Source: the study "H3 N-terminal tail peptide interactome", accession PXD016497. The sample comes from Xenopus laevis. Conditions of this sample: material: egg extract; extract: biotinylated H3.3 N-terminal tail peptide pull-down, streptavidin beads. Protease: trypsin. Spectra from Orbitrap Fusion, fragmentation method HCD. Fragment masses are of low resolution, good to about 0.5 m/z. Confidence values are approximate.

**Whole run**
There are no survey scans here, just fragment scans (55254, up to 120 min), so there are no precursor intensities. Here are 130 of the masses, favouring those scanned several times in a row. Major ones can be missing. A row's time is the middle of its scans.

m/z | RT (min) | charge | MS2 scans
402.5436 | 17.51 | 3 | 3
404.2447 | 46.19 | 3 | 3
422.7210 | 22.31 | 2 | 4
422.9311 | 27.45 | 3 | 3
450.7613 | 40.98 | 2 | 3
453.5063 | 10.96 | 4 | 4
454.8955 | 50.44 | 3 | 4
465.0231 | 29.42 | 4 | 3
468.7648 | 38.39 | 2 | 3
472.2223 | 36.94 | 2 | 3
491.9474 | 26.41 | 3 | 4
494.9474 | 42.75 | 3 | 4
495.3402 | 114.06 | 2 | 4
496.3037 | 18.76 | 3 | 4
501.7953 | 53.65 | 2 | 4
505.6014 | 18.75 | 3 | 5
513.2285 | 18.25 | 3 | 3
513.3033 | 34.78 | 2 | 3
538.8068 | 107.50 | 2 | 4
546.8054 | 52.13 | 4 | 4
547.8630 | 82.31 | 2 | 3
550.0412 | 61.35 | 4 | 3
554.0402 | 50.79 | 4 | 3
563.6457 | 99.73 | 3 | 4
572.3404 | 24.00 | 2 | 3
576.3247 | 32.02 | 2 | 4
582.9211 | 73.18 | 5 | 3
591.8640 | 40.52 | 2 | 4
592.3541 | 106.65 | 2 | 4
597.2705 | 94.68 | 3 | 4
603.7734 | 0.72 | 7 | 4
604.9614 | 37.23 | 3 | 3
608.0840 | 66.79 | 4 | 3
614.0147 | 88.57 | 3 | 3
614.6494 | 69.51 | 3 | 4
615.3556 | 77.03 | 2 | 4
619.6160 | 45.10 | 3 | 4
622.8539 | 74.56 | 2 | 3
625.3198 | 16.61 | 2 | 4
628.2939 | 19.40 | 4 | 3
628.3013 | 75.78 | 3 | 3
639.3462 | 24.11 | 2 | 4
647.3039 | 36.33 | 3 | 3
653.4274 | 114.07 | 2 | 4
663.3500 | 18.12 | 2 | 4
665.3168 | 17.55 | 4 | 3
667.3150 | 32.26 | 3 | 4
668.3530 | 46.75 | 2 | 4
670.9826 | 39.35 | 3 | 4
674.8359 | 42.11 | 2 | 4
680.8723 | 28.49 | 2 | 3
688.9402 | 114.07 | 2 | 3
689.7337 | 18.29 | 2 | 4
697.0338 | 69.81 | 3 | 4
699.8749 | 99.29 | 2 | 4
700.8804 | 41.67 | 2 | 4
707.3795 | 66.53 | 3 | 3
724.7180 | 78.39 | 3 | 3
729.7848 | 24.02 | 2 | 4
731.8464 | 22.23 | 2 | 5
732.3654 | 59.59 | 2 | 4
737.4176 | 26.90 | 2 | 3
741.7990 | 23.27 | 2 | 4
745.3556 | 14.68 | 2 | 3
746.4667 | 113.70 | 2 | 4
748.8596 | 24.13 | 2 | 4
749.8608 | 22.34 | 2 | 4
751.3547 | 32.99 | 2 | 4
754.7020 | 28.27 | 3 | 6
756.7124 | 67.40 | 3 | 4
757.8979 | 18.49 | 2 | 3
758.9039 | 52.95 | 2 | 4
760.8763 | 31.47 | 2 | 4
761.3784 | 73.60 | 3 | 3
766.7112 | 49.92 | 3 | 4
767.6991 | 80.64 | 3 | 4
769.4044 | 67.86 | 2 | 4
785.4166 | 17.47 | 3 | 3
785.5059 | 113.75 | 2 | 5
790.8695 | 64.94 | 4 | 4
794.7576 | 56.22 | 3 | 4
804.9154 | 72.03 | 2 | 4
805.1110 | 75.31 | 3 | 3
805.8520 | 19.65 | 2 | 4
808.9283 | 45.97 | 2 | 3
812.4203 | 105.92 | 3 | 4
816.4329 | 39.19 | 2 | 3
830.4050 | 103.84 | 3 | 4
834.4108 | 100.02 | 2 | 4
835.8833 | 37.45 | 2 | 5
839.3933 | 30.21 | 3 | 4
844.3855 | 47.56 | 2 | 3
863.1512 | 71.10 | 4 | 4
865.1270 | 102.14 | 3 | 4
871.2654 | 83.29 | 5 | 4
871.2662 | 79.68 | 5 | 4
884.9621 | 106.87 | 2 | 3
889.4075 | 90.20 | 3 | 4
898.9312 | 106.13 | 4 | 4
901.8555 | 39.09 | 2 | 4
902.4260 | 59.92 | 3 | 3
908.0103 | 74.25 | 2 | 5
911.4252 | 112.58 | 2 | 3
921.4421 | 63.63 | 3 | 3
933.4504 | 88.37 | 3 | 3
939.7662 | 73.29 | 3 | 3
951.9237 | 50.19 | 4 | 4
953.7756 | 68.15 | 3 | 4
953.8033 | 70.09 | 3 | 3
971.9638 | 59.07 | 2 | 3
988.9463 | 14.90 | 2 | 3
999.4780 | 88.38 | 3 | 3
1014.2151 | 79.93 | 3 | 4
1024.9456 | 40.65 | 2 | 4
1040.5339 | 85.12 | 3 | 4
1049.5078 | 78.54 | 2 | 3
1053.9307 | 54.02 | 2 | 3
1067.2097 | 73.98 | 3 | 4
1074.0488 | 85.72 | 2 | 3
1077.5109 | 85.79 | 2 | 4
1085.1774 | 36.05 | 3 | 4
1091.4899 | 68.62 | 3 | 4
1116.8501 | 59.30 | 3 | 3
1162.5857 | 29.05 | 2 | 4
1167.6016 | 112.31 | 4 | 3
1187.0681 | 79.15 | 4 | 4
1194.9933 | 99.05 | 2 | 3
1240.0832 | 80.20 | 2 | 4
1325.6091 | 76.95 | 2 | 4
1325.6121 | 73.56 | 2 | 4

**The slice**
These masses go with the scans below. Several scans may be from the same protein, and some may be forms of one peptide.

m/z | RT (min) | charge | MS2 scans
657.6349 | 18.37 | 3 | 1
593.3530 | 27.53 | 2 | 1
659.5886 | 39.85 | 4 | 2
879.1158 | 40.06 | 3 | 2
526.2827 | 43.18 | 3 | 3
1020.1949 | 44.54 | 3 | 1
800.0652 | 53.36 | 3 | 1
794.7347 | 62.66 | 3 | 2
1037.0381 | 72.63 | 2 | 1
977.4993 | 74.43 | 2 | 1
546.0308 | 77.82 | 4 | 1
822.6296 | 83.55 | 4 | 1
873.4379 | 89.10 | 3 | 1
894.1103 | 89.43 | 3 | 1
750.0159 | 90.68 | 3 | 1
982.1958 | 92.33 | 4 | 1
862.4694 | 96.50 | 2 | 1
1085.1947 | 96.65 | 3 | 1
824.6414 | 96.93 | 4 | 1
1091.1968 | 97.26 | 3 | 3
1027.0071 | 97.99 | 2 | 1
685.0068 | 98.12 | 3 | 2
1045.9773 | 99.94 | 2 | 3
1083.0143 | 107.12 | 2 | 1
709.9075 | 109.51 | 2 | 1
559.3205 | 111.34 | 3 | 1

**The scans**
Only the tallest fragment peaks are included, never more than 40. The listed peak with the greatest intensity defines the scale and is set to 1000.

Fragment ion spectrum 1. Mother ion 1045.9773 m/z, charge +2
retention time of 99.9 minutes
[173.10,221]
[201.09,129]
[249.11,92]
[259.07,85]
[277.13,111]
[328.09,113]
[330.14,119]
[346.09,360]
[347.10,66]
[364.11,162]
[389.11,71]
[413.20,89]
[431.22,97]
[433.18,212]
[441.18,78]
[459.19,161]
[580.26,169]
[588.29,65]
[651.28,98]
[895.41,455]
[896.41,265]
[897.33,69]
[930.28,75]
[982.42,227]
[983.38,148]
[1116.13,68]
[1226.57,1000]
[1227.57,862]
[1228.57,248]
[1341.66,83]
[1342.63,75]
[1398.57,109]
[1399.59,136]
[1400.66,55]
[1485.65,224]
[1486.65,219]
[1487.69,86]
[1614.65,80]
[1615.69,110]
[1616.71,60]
Top candidate: EFSIESGDPFSPFAFSNGR - 99%
Source protein: Methylcrotonoyl-CoA carboxylase subunit alpha, mitochondrial (mccc1.S, Q6GMB7)
Fragment assignments: a2 at 249.11; b2-H2O at 259.07; b2 at 277.13; y3-H2O at 328.09; y3 or b3-H2O at 346.09; b3 at 364.11; y4 at 433.18; b4-H2O at 459.19; y5 at 580.26; b5-H2O at 588.29; y6 at 651.28; y8 at 895.41; y8 isotope at 896.41; y9 at 982.42; y9 isotope at 983.38; y11 at 1226.57; y11 isotope at 1227.57; y12 at 1341.66; y12 isotope at 1342.63; y13 at 1398.57; y14 at 1485.65; y14 isotope at 1486.65; y15 at 1614.65

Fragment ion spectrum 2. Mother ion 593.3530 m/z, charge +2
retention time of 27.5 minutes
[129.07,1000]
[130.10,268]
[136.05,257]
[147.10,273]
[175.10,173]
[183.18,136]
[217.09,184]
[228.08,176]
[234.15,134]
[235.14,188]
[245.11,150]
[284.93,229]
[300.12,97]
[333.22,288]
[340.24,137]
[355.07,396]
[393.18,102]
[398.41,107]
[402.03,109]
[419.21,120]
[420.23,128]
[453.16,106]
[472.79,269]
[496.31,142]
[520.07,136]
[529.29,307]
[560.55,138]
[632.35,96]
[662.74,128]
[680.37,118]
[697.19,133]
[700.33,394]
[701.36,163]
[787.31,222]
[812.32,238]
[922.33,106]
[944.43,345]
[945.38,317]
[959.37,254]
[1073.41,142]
Top candidate: KLPFPAQAVSK - 99%
Source protein: Large ribosomal subunit protein uL16m (mrpl16.S, Q0IH18)
Fragment assignments: y1-H2O at 129.07; y1 at 147.10; y2-NH3 at 217.09; y2 at 234.15; y3 at 333.22; y9(2+) at 472.79; y10(2+) at 529.29; y7 at 700.33; y7 isotope at 701.36; y9 at 944.43

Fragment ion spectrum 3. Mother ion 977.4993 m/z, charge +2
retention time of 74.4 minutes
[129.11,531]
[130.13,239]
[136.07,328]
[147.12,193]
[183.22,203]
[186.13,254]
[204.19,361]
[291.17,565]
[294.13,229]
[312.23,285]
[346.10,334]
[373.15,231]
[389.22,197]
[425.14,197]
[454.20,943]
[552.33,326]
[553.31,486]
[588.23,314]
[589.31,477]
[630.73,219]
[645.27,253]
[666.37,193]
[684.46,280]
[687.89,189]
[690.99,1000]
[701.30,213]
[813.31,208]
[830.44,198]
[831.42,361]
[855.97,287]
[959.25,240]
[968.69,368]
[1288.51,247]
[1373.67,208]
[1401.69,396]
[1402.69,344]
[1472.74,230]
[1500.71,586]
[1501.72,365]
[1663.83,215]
Top candidate: DETIDFRGPSGLLVYSGK - 99%
Source protein: NADH-cytochrome b5 reductase (cyb5r3.L, Q7ZX29)
Fragment assignments: y1-H2O at 129.11; imm(Y) at 136.07; y1 at 147.12; y2-H2O at 186.13; y2 at 204.19; y3 at 291.17; b3 at 346.10; y4 at 454.20; y5 at 553.31; b11(2+) at 588.23; b12(2+) at 645.27; y6 at 666.37; y13(2+) at 690.99; b13(2+) at 701.30; precursor-H2O(2+) at 968.69; b12 at 1288.51; a13 at 1373.67; b13 at 1401.69; b13 isotope at 1402.69; a14 at 1472.74; b14 at 1500.71; b14 isotope at 1501.72; b15 at 1663.83

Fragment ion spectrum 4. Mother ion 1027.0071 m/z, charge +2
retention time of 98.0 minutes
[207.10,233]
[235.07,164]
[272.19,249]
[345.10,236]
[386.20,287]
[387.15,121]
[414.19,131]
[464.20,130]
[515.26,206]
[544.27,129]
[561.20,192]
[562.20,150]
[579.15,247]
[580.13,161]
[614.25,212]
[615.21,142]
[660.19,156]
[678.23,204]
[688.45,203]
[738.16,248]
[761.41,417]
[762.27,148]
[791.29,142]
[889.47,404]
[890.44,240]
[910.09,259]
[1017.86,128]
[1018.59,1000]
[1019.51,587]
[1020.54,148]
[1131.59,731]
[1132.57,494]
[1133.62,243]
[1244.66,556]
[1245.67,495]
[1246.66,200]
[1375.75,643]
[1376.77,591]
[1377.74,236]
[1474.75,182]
Top candidate: SFNDDVMLIEKFVENPR - 99%
Source protein: Methylcrotonoyl-CoA carboxylase subunit alpha, mitochondrial (mccc1.S, Q6GMB7)
Fragment assignments: a2 at 207.10; b2 at 235.07; y2 at 272.19; y3 at 386.20; b4 at 464.20; y4 at 515.26; b5-H2O at 561.20; b5 at 579.15; y5 at 614.25; b6-H2O at 660.19; b6 at 678.23; y11(2+) at 688.45; y12(2+) at 738.16; y6 at 761.41; y6 isotope at 762.27; b7-H2O at 791.29; y7 at 889.47; y7 isotope at 890.44; y15(2+) at 910.09; precursor-H2O(2+) at 1017.86; y9 at 1131.59; y9 isotope at 1132.57; y10 at 1244.66; y10 isotope at 1245.67; y11 at 1375.75; y11 isotope at 1376.77; y12 at 1474.75

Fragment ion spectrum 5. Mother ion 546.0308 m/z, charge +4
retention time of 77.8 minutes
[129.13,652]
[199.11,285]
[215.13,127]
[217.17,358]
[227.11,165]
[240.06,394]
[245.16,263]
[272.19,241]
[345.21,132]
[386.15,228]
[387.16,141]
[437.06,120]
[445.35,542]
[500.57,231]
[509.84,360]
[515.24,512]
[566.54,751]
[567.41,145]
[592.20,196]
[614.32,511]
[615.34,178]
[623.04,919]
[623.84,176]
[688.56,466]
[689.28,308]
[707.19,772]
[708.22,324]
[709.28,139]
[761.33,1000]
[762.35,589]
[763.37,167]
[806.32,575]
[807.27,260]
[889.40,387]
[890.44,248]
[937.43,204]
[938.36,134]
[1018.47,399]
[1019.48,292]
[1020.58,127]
Relative to scan 4, this peptide measures about 128.09 Da heavier. The peaks in common include scan 4's y2, y3, y4, y5, y6, y7 and y11(2+). Moved by the same mass: that scan's b4 to 592.20 (b5 here), b5 to 707.19 (b6 here), b6 to 806.32 (b7 here).
Top candidate: KSFNDDVMLIEKFVENPR - 99%
Source protein: Methylcrotonoyl-CoA carboxylase subunit alpha, mitochondrial (mccc1.S, Q6GMB7)
Fragment assignments: b2-NH3 at 199.11; y2 at 272.19; b3-H2O or b6-H2O(2+) at 345.21; y3 at 386.15; y7(2+) at 445.35; y8(2+) at 509.84; y4 at 515.24; y9(2+) at 566.54; b5 at 592.20; y5 at 614.32; y5 isotope at 615.34; y10(2+) at 623.04; y11(2+) at 688.56; b6-H2O at 689.28; b6 at 707.19; b6 isotope at 708.22; y6 at 761.33; y6 isotope at 762.35; b7 at 806.32; b7 isotope at 807.27; y7 at 889.40; y7 isotope at 890.44; b8 at 937.43; b8 isotope at 938.36; y8 at 1018.47; y8 isotope at 1019.48

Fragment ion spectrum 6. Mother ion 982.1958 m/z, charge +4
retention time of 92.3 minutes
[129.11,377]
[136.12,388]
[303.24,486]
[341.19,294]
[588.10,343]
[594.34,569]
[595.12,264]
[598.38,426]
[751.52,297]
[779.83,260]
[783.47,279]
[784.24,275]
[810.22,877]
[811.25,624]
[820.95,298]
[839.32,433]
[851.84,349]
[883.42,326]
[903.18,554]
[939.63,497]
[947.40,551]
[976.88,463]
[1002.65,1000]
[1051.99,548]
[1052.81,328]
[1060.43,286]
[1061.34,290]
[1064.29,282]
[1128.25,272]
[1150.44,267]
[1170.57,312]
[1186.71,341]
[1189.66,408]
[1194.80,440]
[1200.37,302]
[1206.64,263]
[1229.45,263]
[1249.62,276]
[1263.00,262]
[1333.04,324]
Top candidate: LTDFGAARELDDDEQFVSLYGTEEYLHPDMYER as its M+1 isotope - 60%; or anything else - 40%
Source protein: Serine/threonine-protein kinase TBK1 (tbk1.S, A0A8J1MT90), if the peptide is right
Fragment assignments: imm(Y) at 136.12; y4 at 598.38; y6 at 810.22; b15(2+) at 839.32; y7 at 947.40; y8 at 1060.43; y29(3+) at 1150.44; b11 at 1189.66; y9-NH3 at 1206.64

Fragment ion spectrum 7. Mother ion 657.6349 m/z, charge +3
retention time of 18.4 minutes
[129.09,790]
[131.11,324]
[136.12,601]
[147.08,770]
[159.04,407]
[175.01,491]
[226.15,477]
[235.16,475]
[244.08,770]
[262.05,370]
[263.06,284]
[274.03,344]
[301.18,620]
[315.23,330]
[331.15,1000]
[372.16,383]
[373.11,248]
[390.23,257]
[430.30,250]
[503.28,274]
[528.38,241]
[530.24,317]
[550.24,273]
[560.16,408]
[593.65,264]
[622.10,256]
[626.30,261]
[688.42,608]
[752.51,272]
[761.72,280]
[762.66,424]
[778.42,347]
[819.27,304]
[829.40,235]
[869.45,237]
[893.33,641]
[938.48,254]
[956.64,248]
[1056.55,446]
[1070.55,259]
Top candidate: IHYNKDGSYDM[Oxidation]QIQDK - 99%
Source protein: Methylcrotonoyl-CoA carboxylase subunit alpha, mitochondrial (mccc1.S, Q6GMB7)
Fragment assignments: y1-H2O at 129.09; imm(Y) at 136.12; y1 at 147.08; y2 at 262.05; y3 at 390.23; y4 at 503.28; b4 at 528.38; y6 at 778.42; y7 at 893.33; y8 at 1056.55

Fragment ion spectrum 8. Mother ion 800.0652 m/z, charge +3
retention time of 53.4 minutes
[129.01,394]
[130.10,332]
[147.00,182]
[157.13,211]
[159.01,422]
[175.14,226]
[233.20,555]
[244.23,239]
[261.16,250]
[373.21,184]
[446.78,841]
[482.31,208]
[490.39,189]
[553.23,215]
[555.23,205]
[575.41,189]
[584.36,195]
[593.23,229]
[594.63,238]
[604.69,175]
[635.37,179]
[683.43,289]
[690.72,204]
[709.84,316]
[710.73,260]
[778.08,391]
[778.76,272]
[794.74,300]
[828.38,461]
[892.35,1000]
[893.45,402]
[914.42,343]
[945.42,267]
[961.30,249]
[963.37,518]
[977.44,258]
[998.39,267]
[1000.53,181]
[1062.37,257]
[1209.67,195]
Top candidate: FLSEVSTTGTQGGAVAPM[Oxidation]TGTIEK - 90%
Source protein: Methylcrotonoyl-CoA carboxylase subunit alpha, mitochondrial (mccc1.S, Q6GMB7)
Fragment assignments: y1-H2O at 129.01; y1 at 147.00; a2 at 233.20; b2 at 261.16; y8(2+) at 446.78; y9(2+) at 482.31; y4 at 490.39; b12(2+) at 604.69; y8 at 892.35; y8 isotope at 893.45; y9-H2O at 945.42; y20(2+) at 961.30; y9 at 963.37; y10 at 1062.37

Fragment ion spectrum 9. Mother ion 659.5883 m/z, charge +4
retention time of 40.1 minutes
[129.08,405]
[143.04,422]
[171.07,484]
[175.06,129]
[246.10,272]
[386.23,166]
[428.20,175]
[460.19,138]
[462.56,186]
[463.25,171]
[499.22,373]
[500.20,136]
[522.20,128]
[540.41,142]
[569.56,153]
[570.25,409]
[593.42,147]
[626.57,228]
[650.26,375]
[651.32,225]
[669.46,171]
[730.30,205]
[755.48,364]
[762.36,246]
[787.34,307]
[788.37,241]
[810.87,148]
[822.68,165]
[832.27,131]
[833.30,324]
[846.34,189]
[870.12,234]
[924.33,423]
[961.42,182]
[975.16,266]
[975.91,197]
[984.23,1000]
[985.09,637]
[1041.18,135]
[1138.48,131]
Top candidate: VAAGEKIPMTQEEITLHGHAFEAR - 99%
Source protein: Methylcrotonoyl-CoA carboxylase subunit alpha, mitochondrial (mccc1.S, Q6GMB7)
Fragment assignments: a2 at 143.04; b2 at 171.07; y1 at 175.06; y2 at 246.10; b5 at 428.20; y4 at 522.20; y10(2+) at 570.25; y11(2+) at 626.57; b7 at 669.46; y6 at 730.30; y13(2+) at 755.48; y7 at 787.34; y14-NH3(2+) or y14-H2O(2+) at 810.87; y22(3+) at 822.68; y23(3+) at 846.34; y15(2+) at 870.12; y8 at 924.33; y17-H2O(2+) at 975.16; y17(2+) at 984.23; y10 at 1138.48

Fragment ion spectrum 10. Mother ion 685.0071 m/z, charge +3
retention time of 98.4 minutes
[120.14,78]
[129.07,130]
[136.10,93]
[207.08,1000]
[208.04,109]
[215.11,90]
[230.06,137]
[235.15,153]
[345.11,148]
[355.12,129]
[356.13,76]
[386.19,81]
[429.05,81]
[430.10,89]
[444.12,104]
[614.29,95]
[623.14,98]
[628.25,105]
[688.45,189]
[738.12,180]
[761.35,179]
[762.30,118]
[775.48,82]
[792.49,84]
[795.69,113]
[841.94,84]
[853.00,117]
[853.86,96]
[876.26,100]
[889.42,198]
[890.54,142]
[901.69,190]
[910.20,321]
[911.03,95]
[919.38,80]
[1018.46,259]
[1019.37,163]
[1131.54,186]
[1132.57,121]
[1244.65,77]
The same neutral mass as scan 4, in a different charge state and at about the same time. The peaks in common include scan 4's y5, y6, y7, y9, y10, y11(2+), y12(2+) and y15(2+).
Top candidate: SFNDDVMLIEKFVENPR - 99%
Source protein: Methylcrotonoyl-CoA carboxylase subunit alpha, mitochondrial (mccc1.S, Q6GMB7)
Fragment assignments: imm(F) at 120.14; a2 at 207.08; b2 at 235.15; y3 at 386.19; y5 at 614.29; y10(2+) at 623.14; y11(2+) at 688.45; y12(2+) at 738.12; y6 at 761.35; y13(2+) at 795.69; y14(2+) at 853.00; y7 at 889.42; y7 isotope at 890.54; y15(2+) at 910.20; y8 at 1018.46; y8 isotope at 1019.37; y9 at 1131.54; y9 isotope at 1132.57; y10 at 1244.65

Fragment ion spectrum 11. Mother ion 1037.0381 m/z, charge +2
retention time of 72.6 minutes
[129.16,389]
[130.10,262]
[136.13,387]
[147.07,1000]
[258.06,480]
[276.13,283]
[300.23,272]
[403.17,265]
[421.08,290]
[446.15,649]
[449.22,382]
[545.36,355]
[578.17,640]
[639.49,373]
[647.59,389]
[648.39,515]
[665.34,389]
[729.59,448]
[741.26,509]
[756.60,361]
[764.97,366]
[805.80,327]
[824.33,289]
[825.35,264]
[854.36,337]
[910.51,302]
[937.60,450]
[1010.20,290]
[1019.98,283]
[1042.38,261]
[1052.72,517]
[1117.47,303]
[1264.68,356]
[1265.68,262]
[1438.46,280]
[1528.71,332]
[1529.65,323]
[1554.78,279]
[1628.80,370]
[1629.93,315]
Top candidate: NQALRLQLDNQYAVLGEQ - 99%
Source protein: Protein CDV3 homolog A (cdv3-a, Q7ZYA6)
Fragment assignments: y1-H2O at 129.16; imm(Y) at 136.13; y1 at 147.07; y2 at 276.13; y4 at 446.15; y5 at 545.36; b12(2+) at 729.59; b13(2+) at 764.97; b7 or y14(2+) at 824.33; b8 at 937.60; b9 at 1052.72; b13 at 1528.71; b13 isotope at 1529.65

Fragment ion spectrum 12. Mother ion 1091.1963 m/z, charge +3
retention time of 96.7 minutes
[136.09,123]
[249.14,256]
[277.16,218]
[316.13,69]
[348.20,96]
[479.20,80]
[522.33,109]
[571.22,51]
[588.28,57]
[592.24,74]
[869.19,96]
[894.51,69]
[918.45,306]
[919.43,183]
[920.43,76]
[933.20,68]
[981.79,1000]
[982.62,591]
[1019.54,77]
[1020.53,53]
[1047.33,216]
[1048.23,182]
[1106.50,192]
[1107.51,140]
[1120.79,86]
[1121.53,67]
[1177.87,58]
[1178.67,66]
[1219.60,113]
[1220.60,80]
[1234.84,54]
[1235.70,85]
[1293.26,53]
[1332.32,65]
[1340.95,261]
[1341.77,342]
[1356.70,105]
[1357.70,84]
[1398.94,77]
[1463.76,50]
Top candidate: IYAEDPDNNFMPGAGPLLHLSTPPSDVFTR - 99%
Source protein: Methylcrotonoyl-CoA carboxylase subunit alpha, mitochondrial (mccc1.S, Q6GMB7)
Fragment assignments: imm(Y) at 136.09; a2 at 249.14; b2 at 277.16; b3 at 348.20; y4 at 522.33; b5 at 592.24; y16(2+) at 869.19; y25(3+) at 894.51; y8 at 918.45; y8 isotope at 919.43; y18(2+) at 933.20; y19(2+) at 981.79; y9 at 1019.54; y9 isotope at 1020.53; y20(2+) at 1047.33; y10 at 1106.50; y10 isotope at 1107.51; y21(2+) at 1120.79; y11 at 1219.60; y11 isotope at 1220.60; y23(2+) at 1234.84; y25(2+) at 1340.95; y12 at 1356.70; y12 isotope at 1357.70

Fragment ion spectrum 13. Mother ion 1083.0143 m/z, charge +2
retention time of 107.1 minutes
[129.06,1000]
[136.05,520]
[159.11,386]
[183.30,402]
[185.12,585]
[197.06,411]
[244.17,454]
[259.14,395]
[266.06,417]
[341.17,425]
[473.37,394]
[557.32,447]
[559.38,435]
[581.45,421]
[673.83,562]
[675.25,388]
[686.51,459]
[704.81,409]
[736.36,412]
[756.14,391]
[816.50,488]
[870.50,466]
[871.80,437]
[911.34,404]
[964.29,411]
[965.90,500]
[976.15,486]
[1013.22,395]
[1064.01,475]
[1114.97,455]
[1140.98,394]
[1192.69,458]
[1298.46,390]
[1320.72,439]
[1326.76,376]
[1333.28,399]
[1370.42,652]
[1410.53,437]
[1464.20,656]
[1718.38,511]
Top candidate: not identified

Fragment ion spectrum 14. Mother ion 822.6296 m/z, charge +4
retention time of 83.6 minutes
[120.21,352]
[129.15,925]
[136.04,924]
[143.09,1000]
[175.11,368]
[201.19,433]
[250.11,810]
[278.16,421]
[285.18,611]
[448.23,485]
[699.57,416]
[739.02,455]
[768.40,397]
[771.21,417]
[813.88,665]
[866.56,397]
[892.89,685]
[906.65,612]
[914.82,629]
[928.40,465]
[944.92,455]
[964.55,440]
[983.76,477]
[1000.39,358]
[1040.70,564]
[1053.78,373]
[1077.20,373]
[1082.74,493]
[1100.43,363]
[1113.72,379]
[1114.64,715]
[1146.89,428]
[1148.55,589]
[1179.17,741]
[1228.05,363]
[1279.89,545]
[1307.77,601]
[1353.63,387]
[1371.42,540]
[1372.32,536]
Top candidate: AVNYVGAGTVEFIM[Oxidation]DSKHNFYFMEMNTR - 60%; or AVNYVGAGTVEFIMDSKHNFYFM[Oxidation]EMNTR - 15%; or AVNYVGAGTVEFIMDSKHNFYFMEM[Oxidation]NTR - 15%
Same sequence; the site is what is uncertain.
Source protein: Methylcrotonoyl-CoA carboxylase subunit alpha, mitochondrial (mccc1.S, Q6GMB7)
Fragment assignments for the first candidate: imm(F) at 120.21; imm(Y) at 136.04; a2 at 143.09; y1 at 175.11; b3 at 285.18; b4 at 448.23; y23(3+) at 914.82; y7 at 928.40; y15(2+) at 983.76; y16(2+) at 1040.70; y19(2+) at 1228.05; y23(2+) at 1371.42

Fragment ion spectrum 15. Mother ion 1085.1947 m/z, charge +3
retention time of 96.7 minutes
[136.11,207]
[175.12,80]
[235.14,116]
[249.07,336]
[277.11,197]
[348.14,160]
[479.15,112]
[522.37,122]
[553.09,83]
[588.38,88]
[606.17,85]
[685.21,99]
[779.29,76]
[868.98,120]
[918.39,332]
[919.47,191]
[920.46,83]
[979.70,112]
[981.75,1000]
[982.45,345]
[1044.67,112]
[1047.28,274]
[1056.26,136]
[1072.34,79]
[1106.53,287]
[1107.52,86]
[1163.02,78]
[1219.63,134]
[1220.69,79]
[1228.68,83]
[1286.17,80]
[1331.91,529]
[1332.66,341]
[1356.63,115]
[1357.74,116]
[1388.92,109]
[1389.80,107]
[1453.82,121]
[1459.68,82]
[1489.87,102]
Against scan 12, the neutral mass is about 18.00 Da lighter. Shared peaks include that scan's y4, y8, y10, y11, y12, y16(2+), y19(2+) and y20(2+). Moved by the same mass, divided by the ion's charge: that scan's y25(2+) to 1331.91.
Top candidate: IYAEDPD[Dehydrated]NNFMPGAGPLLHLSTPPSDVFTR - 65%; or IYAED[Dehydrated]PDNNFMPGAGPLLHLSTPPSDVFTR - 15%; or anything else - 20%
Same sequence; the site is what is uncertain.
Source protein: Methylcrotonoyl-CoA carboxylase subunit alpha, mitochondrial (mccc1.S, Q6GMB7), if the peptide is right
Fragment assignments for the first candidate: imm(Y) at 136.11; y1 at 175.12; a2 at 249.07; b2 at 277.11; b3 at 348.14; y4 at 522.37; y16(2+) at 868.98; y8 at 918.39; y8 isotope at 919.47; y19(2+) at 981.75; y20(2+) at 1047.28; y10 at 1106.53; y10 isotope at 1107.52; y11 at 1219.63; y11 isotope at 1220.69; y25(2+) at 1331.91; y12 at 1356.63; b26-H2O(2+) at 1357.74; y26(2+) at 1388.92; y27(2+) at 1453.82; b28(2+) at 1489.87

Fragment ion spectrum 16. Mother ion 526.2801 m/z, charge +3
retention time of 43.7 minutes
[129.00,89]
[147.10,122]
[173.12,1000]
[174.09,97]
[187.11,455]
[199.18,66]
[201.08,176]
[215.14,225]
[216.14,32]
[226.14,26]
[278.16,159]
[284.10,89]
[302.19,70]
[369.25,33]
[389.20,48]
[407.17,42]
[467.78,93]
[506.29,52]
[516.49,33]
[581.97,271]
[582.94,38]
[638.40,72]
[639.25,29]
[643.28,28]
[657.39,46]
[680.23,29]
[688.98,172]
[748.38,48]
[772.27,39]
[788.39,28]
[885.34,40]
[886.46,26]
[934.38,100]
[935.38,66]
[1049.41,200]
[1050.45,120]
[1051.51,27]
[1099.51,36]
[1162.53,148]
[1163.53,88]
Top candidate: SLTLLDGENKVEMK - 99%
Source protein: Methylcrotonoyl-CoA carboxylase subunit alpha, mitochondrial (mccc1.S, Q6GMB7)
Fragment assignments: y1-H2O at 129.00; y1 at 147.10; a2 at 173.12; b2 at 201.08; y2 at 278.16; b3-H2O at 284.10; b3 at 302.19; y3-H2O at 389.20; y3 at 407.17; y8(2+) at 467.78; y4 at 506.29; y10(2+) at 581.97; y11(2+) at 638.40; b6 at 643.28; y12(2+) at 688.98; y6 at 748.38; y8 at 934.38; y8 isotope at 935.38; y9 at 1049.41; y9 isotope at 1050.45; y10 at 1162.53; y10 isotope at 1163.53

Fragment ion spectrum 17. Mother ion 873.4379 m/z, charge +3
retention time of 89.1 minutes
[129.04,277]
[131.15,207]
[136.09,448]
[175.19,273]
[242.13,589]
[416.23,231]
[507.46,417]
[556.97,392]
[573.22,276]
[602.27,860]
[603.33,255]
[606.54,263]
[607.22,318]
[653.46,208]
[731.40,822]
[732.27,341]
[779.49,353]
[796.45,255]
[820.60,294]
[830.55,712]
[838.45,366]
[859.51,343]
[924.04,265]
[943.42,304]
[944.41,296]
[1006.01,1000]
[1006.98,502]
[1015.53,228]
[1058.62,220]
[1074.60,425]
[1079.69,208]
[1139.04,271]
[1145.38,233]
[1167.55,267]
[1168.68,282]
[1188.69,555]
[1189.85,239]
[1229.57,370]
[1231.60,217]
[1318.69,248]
Top candidate: LQVEHPVTEMITGTDLVEWQLR and an aluminium ion in place of three protons (+23.958 Da), position not fixed by the fragments - 90%
Source protein: Methylcrotonoyl-CoA carboxylase subunit alpha, mitochondrial (mccc1.S, Q6GMB7)
Fragment assignments: y1 at 175.19; b2 at 242.13; y3 at 416.23; y4 at 602.27; y4 isotope at 603.33; b5 at 607.22; y5 at 731.40; y5 isotope at 732.27; y6 at 830.55; b15(2+) at 838.45; y7 at 943.42; y8 at 1058.62; b10 at 1188.69; b10 isotope at 1189.85

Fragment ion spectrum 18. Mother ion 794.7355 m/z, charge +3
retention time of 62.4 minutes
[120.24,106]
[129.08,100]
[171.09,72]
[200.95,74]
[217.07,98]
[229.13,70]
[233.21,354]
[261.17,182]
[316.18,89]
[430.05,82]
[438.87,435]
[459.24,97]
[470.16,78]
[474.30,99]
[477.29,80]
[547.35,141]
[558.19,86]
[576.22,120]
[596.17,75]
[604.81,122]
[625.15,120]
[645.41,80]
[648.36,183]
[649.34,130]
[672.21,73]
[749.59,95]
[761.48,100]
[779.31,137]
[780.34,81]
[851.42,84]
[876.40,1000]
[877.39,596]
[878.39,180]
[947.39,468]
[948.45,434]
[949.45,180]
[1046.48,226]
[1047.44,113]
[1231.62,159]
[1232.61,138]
Compared with scan 8, the neutral mass is about 15.99 Da lighter. Recurring here: that scan's b2 and b12(2+). Shifted by that mass, divided by the ion's charge: that scan's y8 to 876.40, y8(2+) to 438.87, y9 to 947.39, y9(2+) to 474.30, y10 to 1046.48.
Top candidate: FLSEVSTTGTQGGAVAPMTGTIEK - 90%
Source protein: Methylcrotonoyl-CoA carboxylase subunit alpha, mitochondrial (mccc1.S, Q6GMB7)
Fragment assignments: y1-H2O at 129.08; a2 at 233.21; b2 at 261.17; y8(2+) at 438.87; b4-H2O at 459.24; y9(2+) at 474.30; b4 at 477.29; y5 at 547.35; b5-H2O at 558.19; b5 at 576.22; b12(2+) at 604.81; b6-H2O at 645.41; y6 at 648.36; y7 at 779.31; y7 isotope at 780.34; y18-H2O(2+) at 851.42; y8 at 876.40; y8 isotope at 877.39; y9 at 947.39; y10 at 1046.48; y10 isotope at 1047.44; y13 at 1231.62; y13 isotope at 1232.61

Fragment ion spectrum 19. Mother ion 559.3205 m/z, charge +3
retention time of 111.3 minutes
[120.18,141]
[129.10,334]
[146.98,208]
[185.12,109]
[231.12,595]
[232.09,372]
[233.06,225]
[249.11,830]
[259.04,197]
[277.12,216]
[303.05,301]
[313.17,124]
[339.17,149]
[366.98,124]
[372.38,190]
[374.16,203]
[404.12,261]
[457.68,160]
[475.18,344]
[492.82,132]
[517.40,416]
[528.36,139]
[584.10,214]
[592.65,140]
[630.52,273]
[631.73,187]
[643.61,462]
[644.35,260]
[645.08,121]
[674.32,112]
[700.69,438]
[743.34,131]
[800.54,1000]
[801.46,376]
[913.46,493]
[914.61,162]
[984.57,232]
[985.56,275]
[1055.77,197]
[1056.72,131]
Top candidate: EFLCQAALGLILKEK - 99%
Source protein: Methylcrotonoyl-CoA carboxylase subunit alpha, mitochondrial (mccc1.S, Q6GMB7)
Fragment assignments: imm(F) at 120.18; y1-H2O at 129.10; y1 at 146.98; a2 at 249.11; b2 at 277.12; y6(2+) or b3-H2O at 372.38; y3 at 404.12; y8(2+) at 457.68; b4-H2O at 475.18; y9(2+) at 492.82; y4 at 517.40; y10(2+) at 528.36; y11(2+) at 592.65; y5 at 630.52; y12(2+) at 643.61; b6-H2O at 674.32; y13(2+) at 700.69; y6 at 743.34; y7 at 800.54; y7 isotope at 801.46; y8 at 913.46; y8 isotope at 914.61; y9 at 984.57; y10 at 1055.77; y10 isotope at 1056.72

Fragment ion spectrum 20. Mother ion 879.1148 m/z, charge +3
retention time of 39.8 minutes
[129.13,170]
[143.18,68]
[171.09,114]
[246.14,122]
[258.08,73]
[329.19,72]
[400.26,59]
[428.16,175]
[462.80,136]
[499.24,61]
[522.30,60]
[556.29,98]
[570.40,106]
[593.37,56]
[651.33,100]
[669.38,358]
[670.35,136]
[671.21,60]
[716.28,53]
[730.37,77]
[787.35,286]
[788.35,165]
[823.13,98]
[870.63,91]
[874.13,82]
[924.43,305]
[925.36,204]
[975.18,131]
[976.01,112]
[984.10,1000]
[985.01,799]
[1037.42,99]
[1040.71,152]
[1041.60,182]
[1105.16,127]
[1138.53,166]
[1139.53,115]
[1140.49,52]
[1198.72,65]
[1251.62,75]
Same neutral mass as scan 9, at another charge and at about the same time. The peaks in common include scan 9's b7, y2, y4, y6, y7, y8, y10 and y17(2+).
Top candidate: VAAGEKIPMTQEEITLHGHAFEAR - 99%
Source protein: Methylcrotonoyl-CoA carboxylase subunit alpha, mitochondrial (mccc1.S, Q6GMB7)
Fragment assignments: a2 at 143.18; b2 at 171.09; y2 at 246.14; a5 at 400.26; b5 at 428.16; y8(2+) at 462.80; y4 at 522.30; b6 at 556.29; y5 at 593.37; b7-H2O at 651.33; b7 at 669.38; b7 isotope at 670.35; y6 at 730.37; y7 at 787.35; y7 isotope at 788.35; y8 at 924.43; y8 isotope at 925.36; y17-H2O(2+) at 975.18; y17(2+) at 984.10; y9 at 1037.42; y18(2+) at 1040.71; y10 at 1138.53; y10 isotope at 1139.53; y11 at 1251.62

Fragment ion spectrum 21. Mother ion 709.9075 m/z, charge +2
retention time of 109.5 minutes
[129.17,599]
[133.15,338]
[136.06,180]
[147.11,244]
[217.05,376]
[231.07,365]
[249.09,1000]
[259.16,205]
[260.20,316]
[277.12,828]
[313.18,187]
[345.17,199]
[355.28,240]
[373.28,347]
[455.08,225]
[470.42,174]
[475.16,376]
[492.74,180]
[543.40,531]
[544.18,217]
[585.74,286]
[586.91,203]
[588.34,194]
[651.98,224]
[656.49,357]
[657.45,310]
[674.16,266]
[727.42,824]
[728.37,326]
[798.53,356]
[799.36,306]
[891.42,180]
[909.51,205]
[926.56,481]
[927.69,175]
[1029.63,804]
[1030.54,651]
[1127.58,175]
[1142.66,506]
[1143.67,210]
Against scan 19, the neutral mass is about 257.14 Da lighter. Shared peaks include that scan's b2 and y1. Shifted by that mass: scan 19's y4 to 260.20 (y2 here), y5 to 373.28 (y3 here), y7 to 543.40 (y5 here), y8 to 656.49 (y6 here), y9 to 727.42 (y7 here).
Top candidate: EFLCQAALGLILK - 99%
Source protein: Methylcrotonoyl-CoA carboxylase subunit alpha, mitochondrial (mccc1.S, Q6GMB7)
Fragment assignments: y1-H2O at 129.17; y1 at 147.11; a2 at 249.09; b2-H2O at 259.16; y2 at 260.20; b2 at 277.12; y3-H2O at 355.28; y3 at 373.28; b4-H2O at 475.16; y5 at 543.40; y6 at 656.49; y7 at 727.42; y7 isotope at 728.37; y8 at 798.53; y9-NH3 at 909.51; y9 at 926.56; y9 isotope at 927.69; y10 at 1029.63; y10 isotope at 1030.54; y11 at 1142.66; y11 isotope at 1143.67

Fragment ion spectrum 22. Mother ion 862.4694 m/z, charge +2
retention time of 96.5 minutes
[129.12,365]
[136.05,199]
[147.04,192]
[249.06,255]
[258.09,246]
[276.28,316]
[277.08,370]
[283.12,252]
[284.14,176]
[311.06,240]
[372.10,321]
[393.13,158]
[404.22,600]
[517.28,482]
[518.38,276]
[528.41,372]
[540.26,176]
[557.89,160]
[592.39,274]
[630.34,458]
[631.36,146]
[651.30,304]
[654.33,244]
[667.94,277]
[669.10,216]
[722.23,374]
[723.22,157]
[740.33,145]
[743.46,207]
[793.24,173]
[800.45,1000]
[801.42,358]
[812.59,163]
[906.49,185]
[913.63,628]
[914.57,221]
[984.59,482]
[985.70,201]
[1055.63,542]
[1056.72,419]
Relative to scan 19, the neutral mass is about 47.98 Da heavier. Recurring here: scan 19's y5, y6, y7, y8, y9, y10, y10(2+) and y11(2+). Shifted by that mass, divided by the ion's charge: scan 19's y12(2+) to 667.94.
Top candidate: EFLC[Trioxidation]QAALGLILKEK - 90%
Source protein: Methylcrotonoyl-CoA carboxylase subunit alpha, mitochondrial (mccc1.S, Q6GMB7)
Fragment assignments: y1-H2O at 129.12; y1 at 147.04; a2 at 249.06; y2-H2O at 258.09; y2 at 276.28; b2 at 277.08; b3-H2O at 372.10; y3 at 404.22; y4 at 517.28; y10(2+) at 528.41; y11(2+) at 592.39; y5 at 630.34; y5 isotope at 631.36; y12(2+) at 667.94; b6-H2O at 722.23; b6 at 740.33; y6 at 743.46; b7-H2O at 793.24; y7 at 800.45; y7 isotope at 801.42; y8 at 913.63; y8 isotope at 914.57; y9 at 984.59; y9 isotope at 985.70; y10 at 1055.63; y10 isotope at 1056.72

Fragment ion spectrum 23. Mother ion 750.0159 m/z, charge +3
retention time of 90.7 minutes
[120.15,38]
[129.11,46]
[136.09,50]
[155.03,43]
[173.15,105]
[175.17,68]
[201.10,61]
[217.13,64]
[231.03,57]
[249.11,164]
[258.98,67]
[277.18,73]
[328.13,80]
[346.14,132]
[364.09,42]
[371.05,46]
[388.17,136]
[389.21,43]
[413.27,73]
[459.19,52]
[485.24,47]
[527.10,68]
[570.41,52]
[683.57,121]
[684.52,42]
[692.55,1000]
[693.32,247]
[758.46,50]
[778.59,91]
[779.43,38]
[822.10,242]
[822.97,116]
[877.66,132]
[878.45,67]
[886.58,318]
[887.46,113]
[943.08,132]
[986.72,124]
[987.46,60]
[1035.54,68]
Top candidate: EFSIESGDPFSPFAFSN[Deamidated]GRR - 95%
Source protein: Methylcrotonoyl-CoA carboxylase subunit alpha, mitochondrial (mccc1.S, Q6GMB7)
Fragment assignments: imm(F) at 120.15; y1 at 175.17; a2 at 249.11; b2 at 277.18; b3-H2O at 346.14; b3 at 364.09; y3 at 388.17; y3 isotope at 389.21; b4-H2O at 459.19; y4-H2O at 485.24; y10(2+) at 570.41; y12-H2O(2+) at 683.57; y12(2+) at 692.55; y14(2+) at 778.59; y15(2+) at 822.10; y16-H2O(2+) at 877.66; y16(2+) at 886.58; y17(2+) at 943.08; y18(2+) at 986.72; y9-NH3 at 1035.54

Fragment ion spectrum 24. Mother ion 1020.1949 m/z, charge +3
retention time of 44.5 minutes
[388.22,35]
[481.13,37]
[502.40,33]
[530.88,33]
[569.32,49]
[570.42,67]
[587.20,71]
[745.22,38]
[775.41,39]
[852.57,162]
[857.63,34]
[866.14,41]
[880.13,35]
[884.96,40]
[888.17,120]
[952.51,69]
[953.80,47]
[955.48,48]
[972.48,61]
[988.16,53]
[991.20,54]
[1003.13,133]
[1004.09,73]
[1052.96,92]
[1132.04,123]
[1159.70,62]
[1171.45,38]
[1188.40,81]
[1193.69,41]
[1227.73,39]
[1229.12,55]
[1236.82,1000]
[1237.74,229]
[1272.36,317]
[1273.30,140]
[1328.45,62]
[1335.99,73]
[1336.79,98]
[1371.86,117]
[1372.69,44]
Top candidate: TSQAQAPISAVTEAPEPVHTGGVYRPPAAR - 90%
Source protein: Protein CDV3 homolog A (cdv3-a, Q7ZYA6)
Fragment assignments: b4 at 388.22; b6-H2O at 569.32; b6 at 587.20; y16(2+) at 852.57; y17(2+) at 888.17; y18(2+) at 952.51; b10 at 955.48; y19(2+) at 1003.13; y20(2+) at 1052.96; y22(2+) at 1132.04; y23(2+) at 1188.40; y24-H2O(2+) at 1227.73; y24(2+) at 1236.82; y25(2+) at 1272.36; b27(2+) or y27(2+) at 1371.86

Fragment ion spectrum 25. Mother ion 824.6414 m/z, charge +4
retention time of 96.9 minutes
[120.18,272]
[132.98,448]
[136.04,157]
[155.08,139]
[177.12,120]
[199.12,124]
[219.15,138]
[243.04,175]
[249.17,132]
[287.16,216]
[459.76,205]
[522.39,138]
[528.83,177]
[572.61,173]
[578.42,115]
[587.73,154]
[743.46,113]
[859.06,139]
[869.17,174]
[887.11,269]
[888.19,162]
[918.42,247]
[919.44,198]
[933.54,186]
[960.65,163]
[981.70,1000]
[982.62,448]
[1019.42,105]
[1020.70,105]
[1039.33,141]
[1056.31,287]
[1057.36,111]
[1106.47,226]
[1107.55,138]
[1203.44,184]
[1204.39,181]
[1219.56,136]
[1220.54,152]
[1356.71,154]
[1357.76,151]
Top candidate: IYAEDPDNNFMPGAGPLLHLSTPPSDVFTR and an aluminium ion in place of three protons (+23.958 Da), position not fixed by the fragments - 40%; or anything else - 60%
Source protein: Methylcrotonoyl-CoA carboxylase subunit alpha, mitochondrial (mccc1.S, Q6GMB7), if the peptide is right
Fragment assignments: imm(F) at 120.18; imm(Y) at 136.04; a2 at 249.17; y8(2+) at 459.76; y4 at 522.39; b9(2+) at 528.83; y16(2+) at 869.17; y8 at 918.42; y19(2+) at 981.70; y9 at 1019.42; b9-NH3 or b19(2+) at 1039.33; b9 at 1056.31; b9 isotope at 1057.36; y10 at 1106.47; y10 isotope at 1107.55; b10 at 1203.44; y11 at 1219.56; y12 at 1356.71; y12 isotope at 1357.76

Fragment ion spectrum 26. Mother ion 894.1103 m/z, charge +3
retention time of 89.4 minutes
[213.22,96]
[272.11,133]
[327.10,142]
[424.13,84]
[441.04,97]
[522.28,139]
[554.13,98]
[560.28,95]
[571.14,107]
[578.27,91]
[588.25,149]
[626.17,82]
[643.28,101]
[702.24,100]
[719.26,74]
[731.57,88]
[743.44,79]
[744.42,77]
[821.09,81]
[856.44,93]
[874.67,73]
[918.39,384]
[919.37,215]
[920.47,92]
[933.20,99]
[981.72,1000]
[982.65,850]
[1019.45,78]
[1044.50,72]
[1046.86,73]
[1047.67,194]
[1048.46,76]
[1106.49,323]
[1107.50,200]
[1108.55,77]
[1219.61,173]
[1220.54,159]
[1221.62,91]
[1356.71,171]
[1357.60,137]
Relative to scan 12, the neutral mass is about 591.26 Da lighter. The peaks in common include that scan's y8, y9, y10, y11, y12, y18(2+), y19(2+) and y20(2+).
Top candidate: PDNNFMPGAGPLLHLSTPPSDVFTR - 99%
Source protein: Methylcrotonoyl-CoA carboxylase subunit alpha, mitochondrial (mccc1.S, Q6GMB7)
Fragment assignments: b3 at 327.10; b4-NH3 at 424.13; b4 at 441.04; y4 at 522.28; b5-NH3 at 571.14; b5 at 588.25; b6-NH3 at 702.24; b6 at 719.26; b14(2+) at 731.57; y8 at 918.39; y8 isotope at 919.37; y18(2+) at 933.20; y19(2+) at 981.72; y9 at 1019.45; y20(2+) at 1046.86; y10 at 1106.49; y10 isotope at 1107.50; y11 at 1219.61; y11 isotope at 1220.54; y12 at 1356.71; y12 isotope at 1357.60

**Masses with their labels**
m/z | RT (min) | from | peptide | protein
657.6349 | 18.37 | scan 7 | IHYNKDGSYDM[Oxidation]QIQDK | mccc1.S
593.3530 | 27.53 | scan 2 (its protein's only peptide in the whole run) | KLPFPAQAVSK | mrpl16.S (rests on one peptide)
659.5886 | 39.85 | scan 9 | VAAGEKIPMTQEEITLHGHAFEAR | mccc1.S
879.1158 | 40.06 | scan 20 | VAAGEKIPMTQEEITLHGHAFEAR | mccc1.S
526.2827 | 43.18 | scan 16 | SLTLLDGENKVEMK | mccc1.S
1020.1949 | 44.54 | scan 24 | TSQAQAPISAVTEAPEPVHTGGVYRPPAAR | cdv3-a
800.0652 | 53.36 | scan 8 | FLSEVSTTGTQGGAVAPM[Oxidation]TGTIEK | mccc1.S
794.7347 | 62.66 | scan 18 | FLSEVSTTGTQGGAVAPMTGTIEK | mccc1.S
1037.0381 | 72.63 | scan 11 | NQALRLQLDNQYAVLGEQ | cdv3-a
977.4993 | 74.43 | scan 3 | DETIDFRGPSGLLVYSGK | cyb5r3.L
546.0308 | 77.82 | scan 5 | KSFNDDVMLIEKFVENPR | mccc1.S
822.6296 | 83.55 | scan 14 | AVNYVGAGTVEFIM[Oxidation]DSKHNFYFMEMNTR (site uncertain) | mccc1.S
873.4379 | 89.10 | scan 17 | LQVEHPVTEMITGTDLVEWQLR with an aluminium ion in place of three protons (+23.958 Da); the site is not settled | mccc1.S
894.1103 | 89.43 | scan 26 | PDNNFMPGAGPLLHLSTPPSDVFTR | mccc1.S
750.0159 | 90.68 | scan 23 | EFSIESGDPFSPFAFSN[Deamidated]GRR | mccc1.S
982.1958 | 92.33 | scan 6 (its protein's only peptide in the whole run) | LTDFGAARELDDDEQFVSLYGTEEYLHPDMYER as its M+1 isotope (uncertain) | tbk1.S, if the peptide is right (rests on one peptide)
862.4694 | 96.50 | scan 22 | EFLC[Trioxidation]QAALGLILKEK | mccc1.S
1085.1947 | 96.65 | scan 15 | IYAEDPD[Dehydrated]NNFMPGAGPLLHLSTPPSDVFTR (uncertain) | mccc1.S, if the peptide is right
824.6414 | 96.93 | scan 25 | IYAEDPDNNFMPGAGPLLHLSTPPSDVFTR and an aluminium ion in place of three protons (+23.958 Da), position not fixed by the fragments (only a guess) | mccc1.S, if the peptide is right
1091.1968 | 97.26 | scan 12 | IYAEDPDNNFMPGAGPLLHLSTPPSDVFTR | mccc1.S
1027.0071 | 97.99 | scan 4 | SFNDDVMLIEKFVENPR | mccc1.S
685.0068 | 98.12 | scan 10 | SFNDDVMLIEKFVENPR | mccc1.S
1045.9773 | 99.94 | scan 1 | EFSIESGDPFSPFAFSNGR | mccc1.S
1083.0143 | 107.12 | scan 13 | no label | -
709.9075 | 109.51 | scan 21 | EFLCQAALGLILK | mccc1.S
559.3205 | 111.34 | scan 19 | EFLCQAALGLILKEK | mccc1.S

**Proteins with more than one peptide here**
- Scans 1, 4, 5, 7, 8, 9, 10, 12, 14, 16, 17, 18, 19, 20, 21, 22, 23 and 26: 14 peptides of Methylcrotonoyl-CoA carboxylase subunit alpha, mitochondrial (mccc1.S, Q6GMB7). These scans cover residues 231-248, 306-409, 500-514, 519-538, 546-575 and 630-653 of its 716 residues. Scans 15 and 25 may belong here too.
- Scans 11 and 24: 2 peptides of Protein CDV3 homolog A (cdv3-a, Q7ZYA6). These scans cover residues 136-165 and 223-240 of its 240 residues.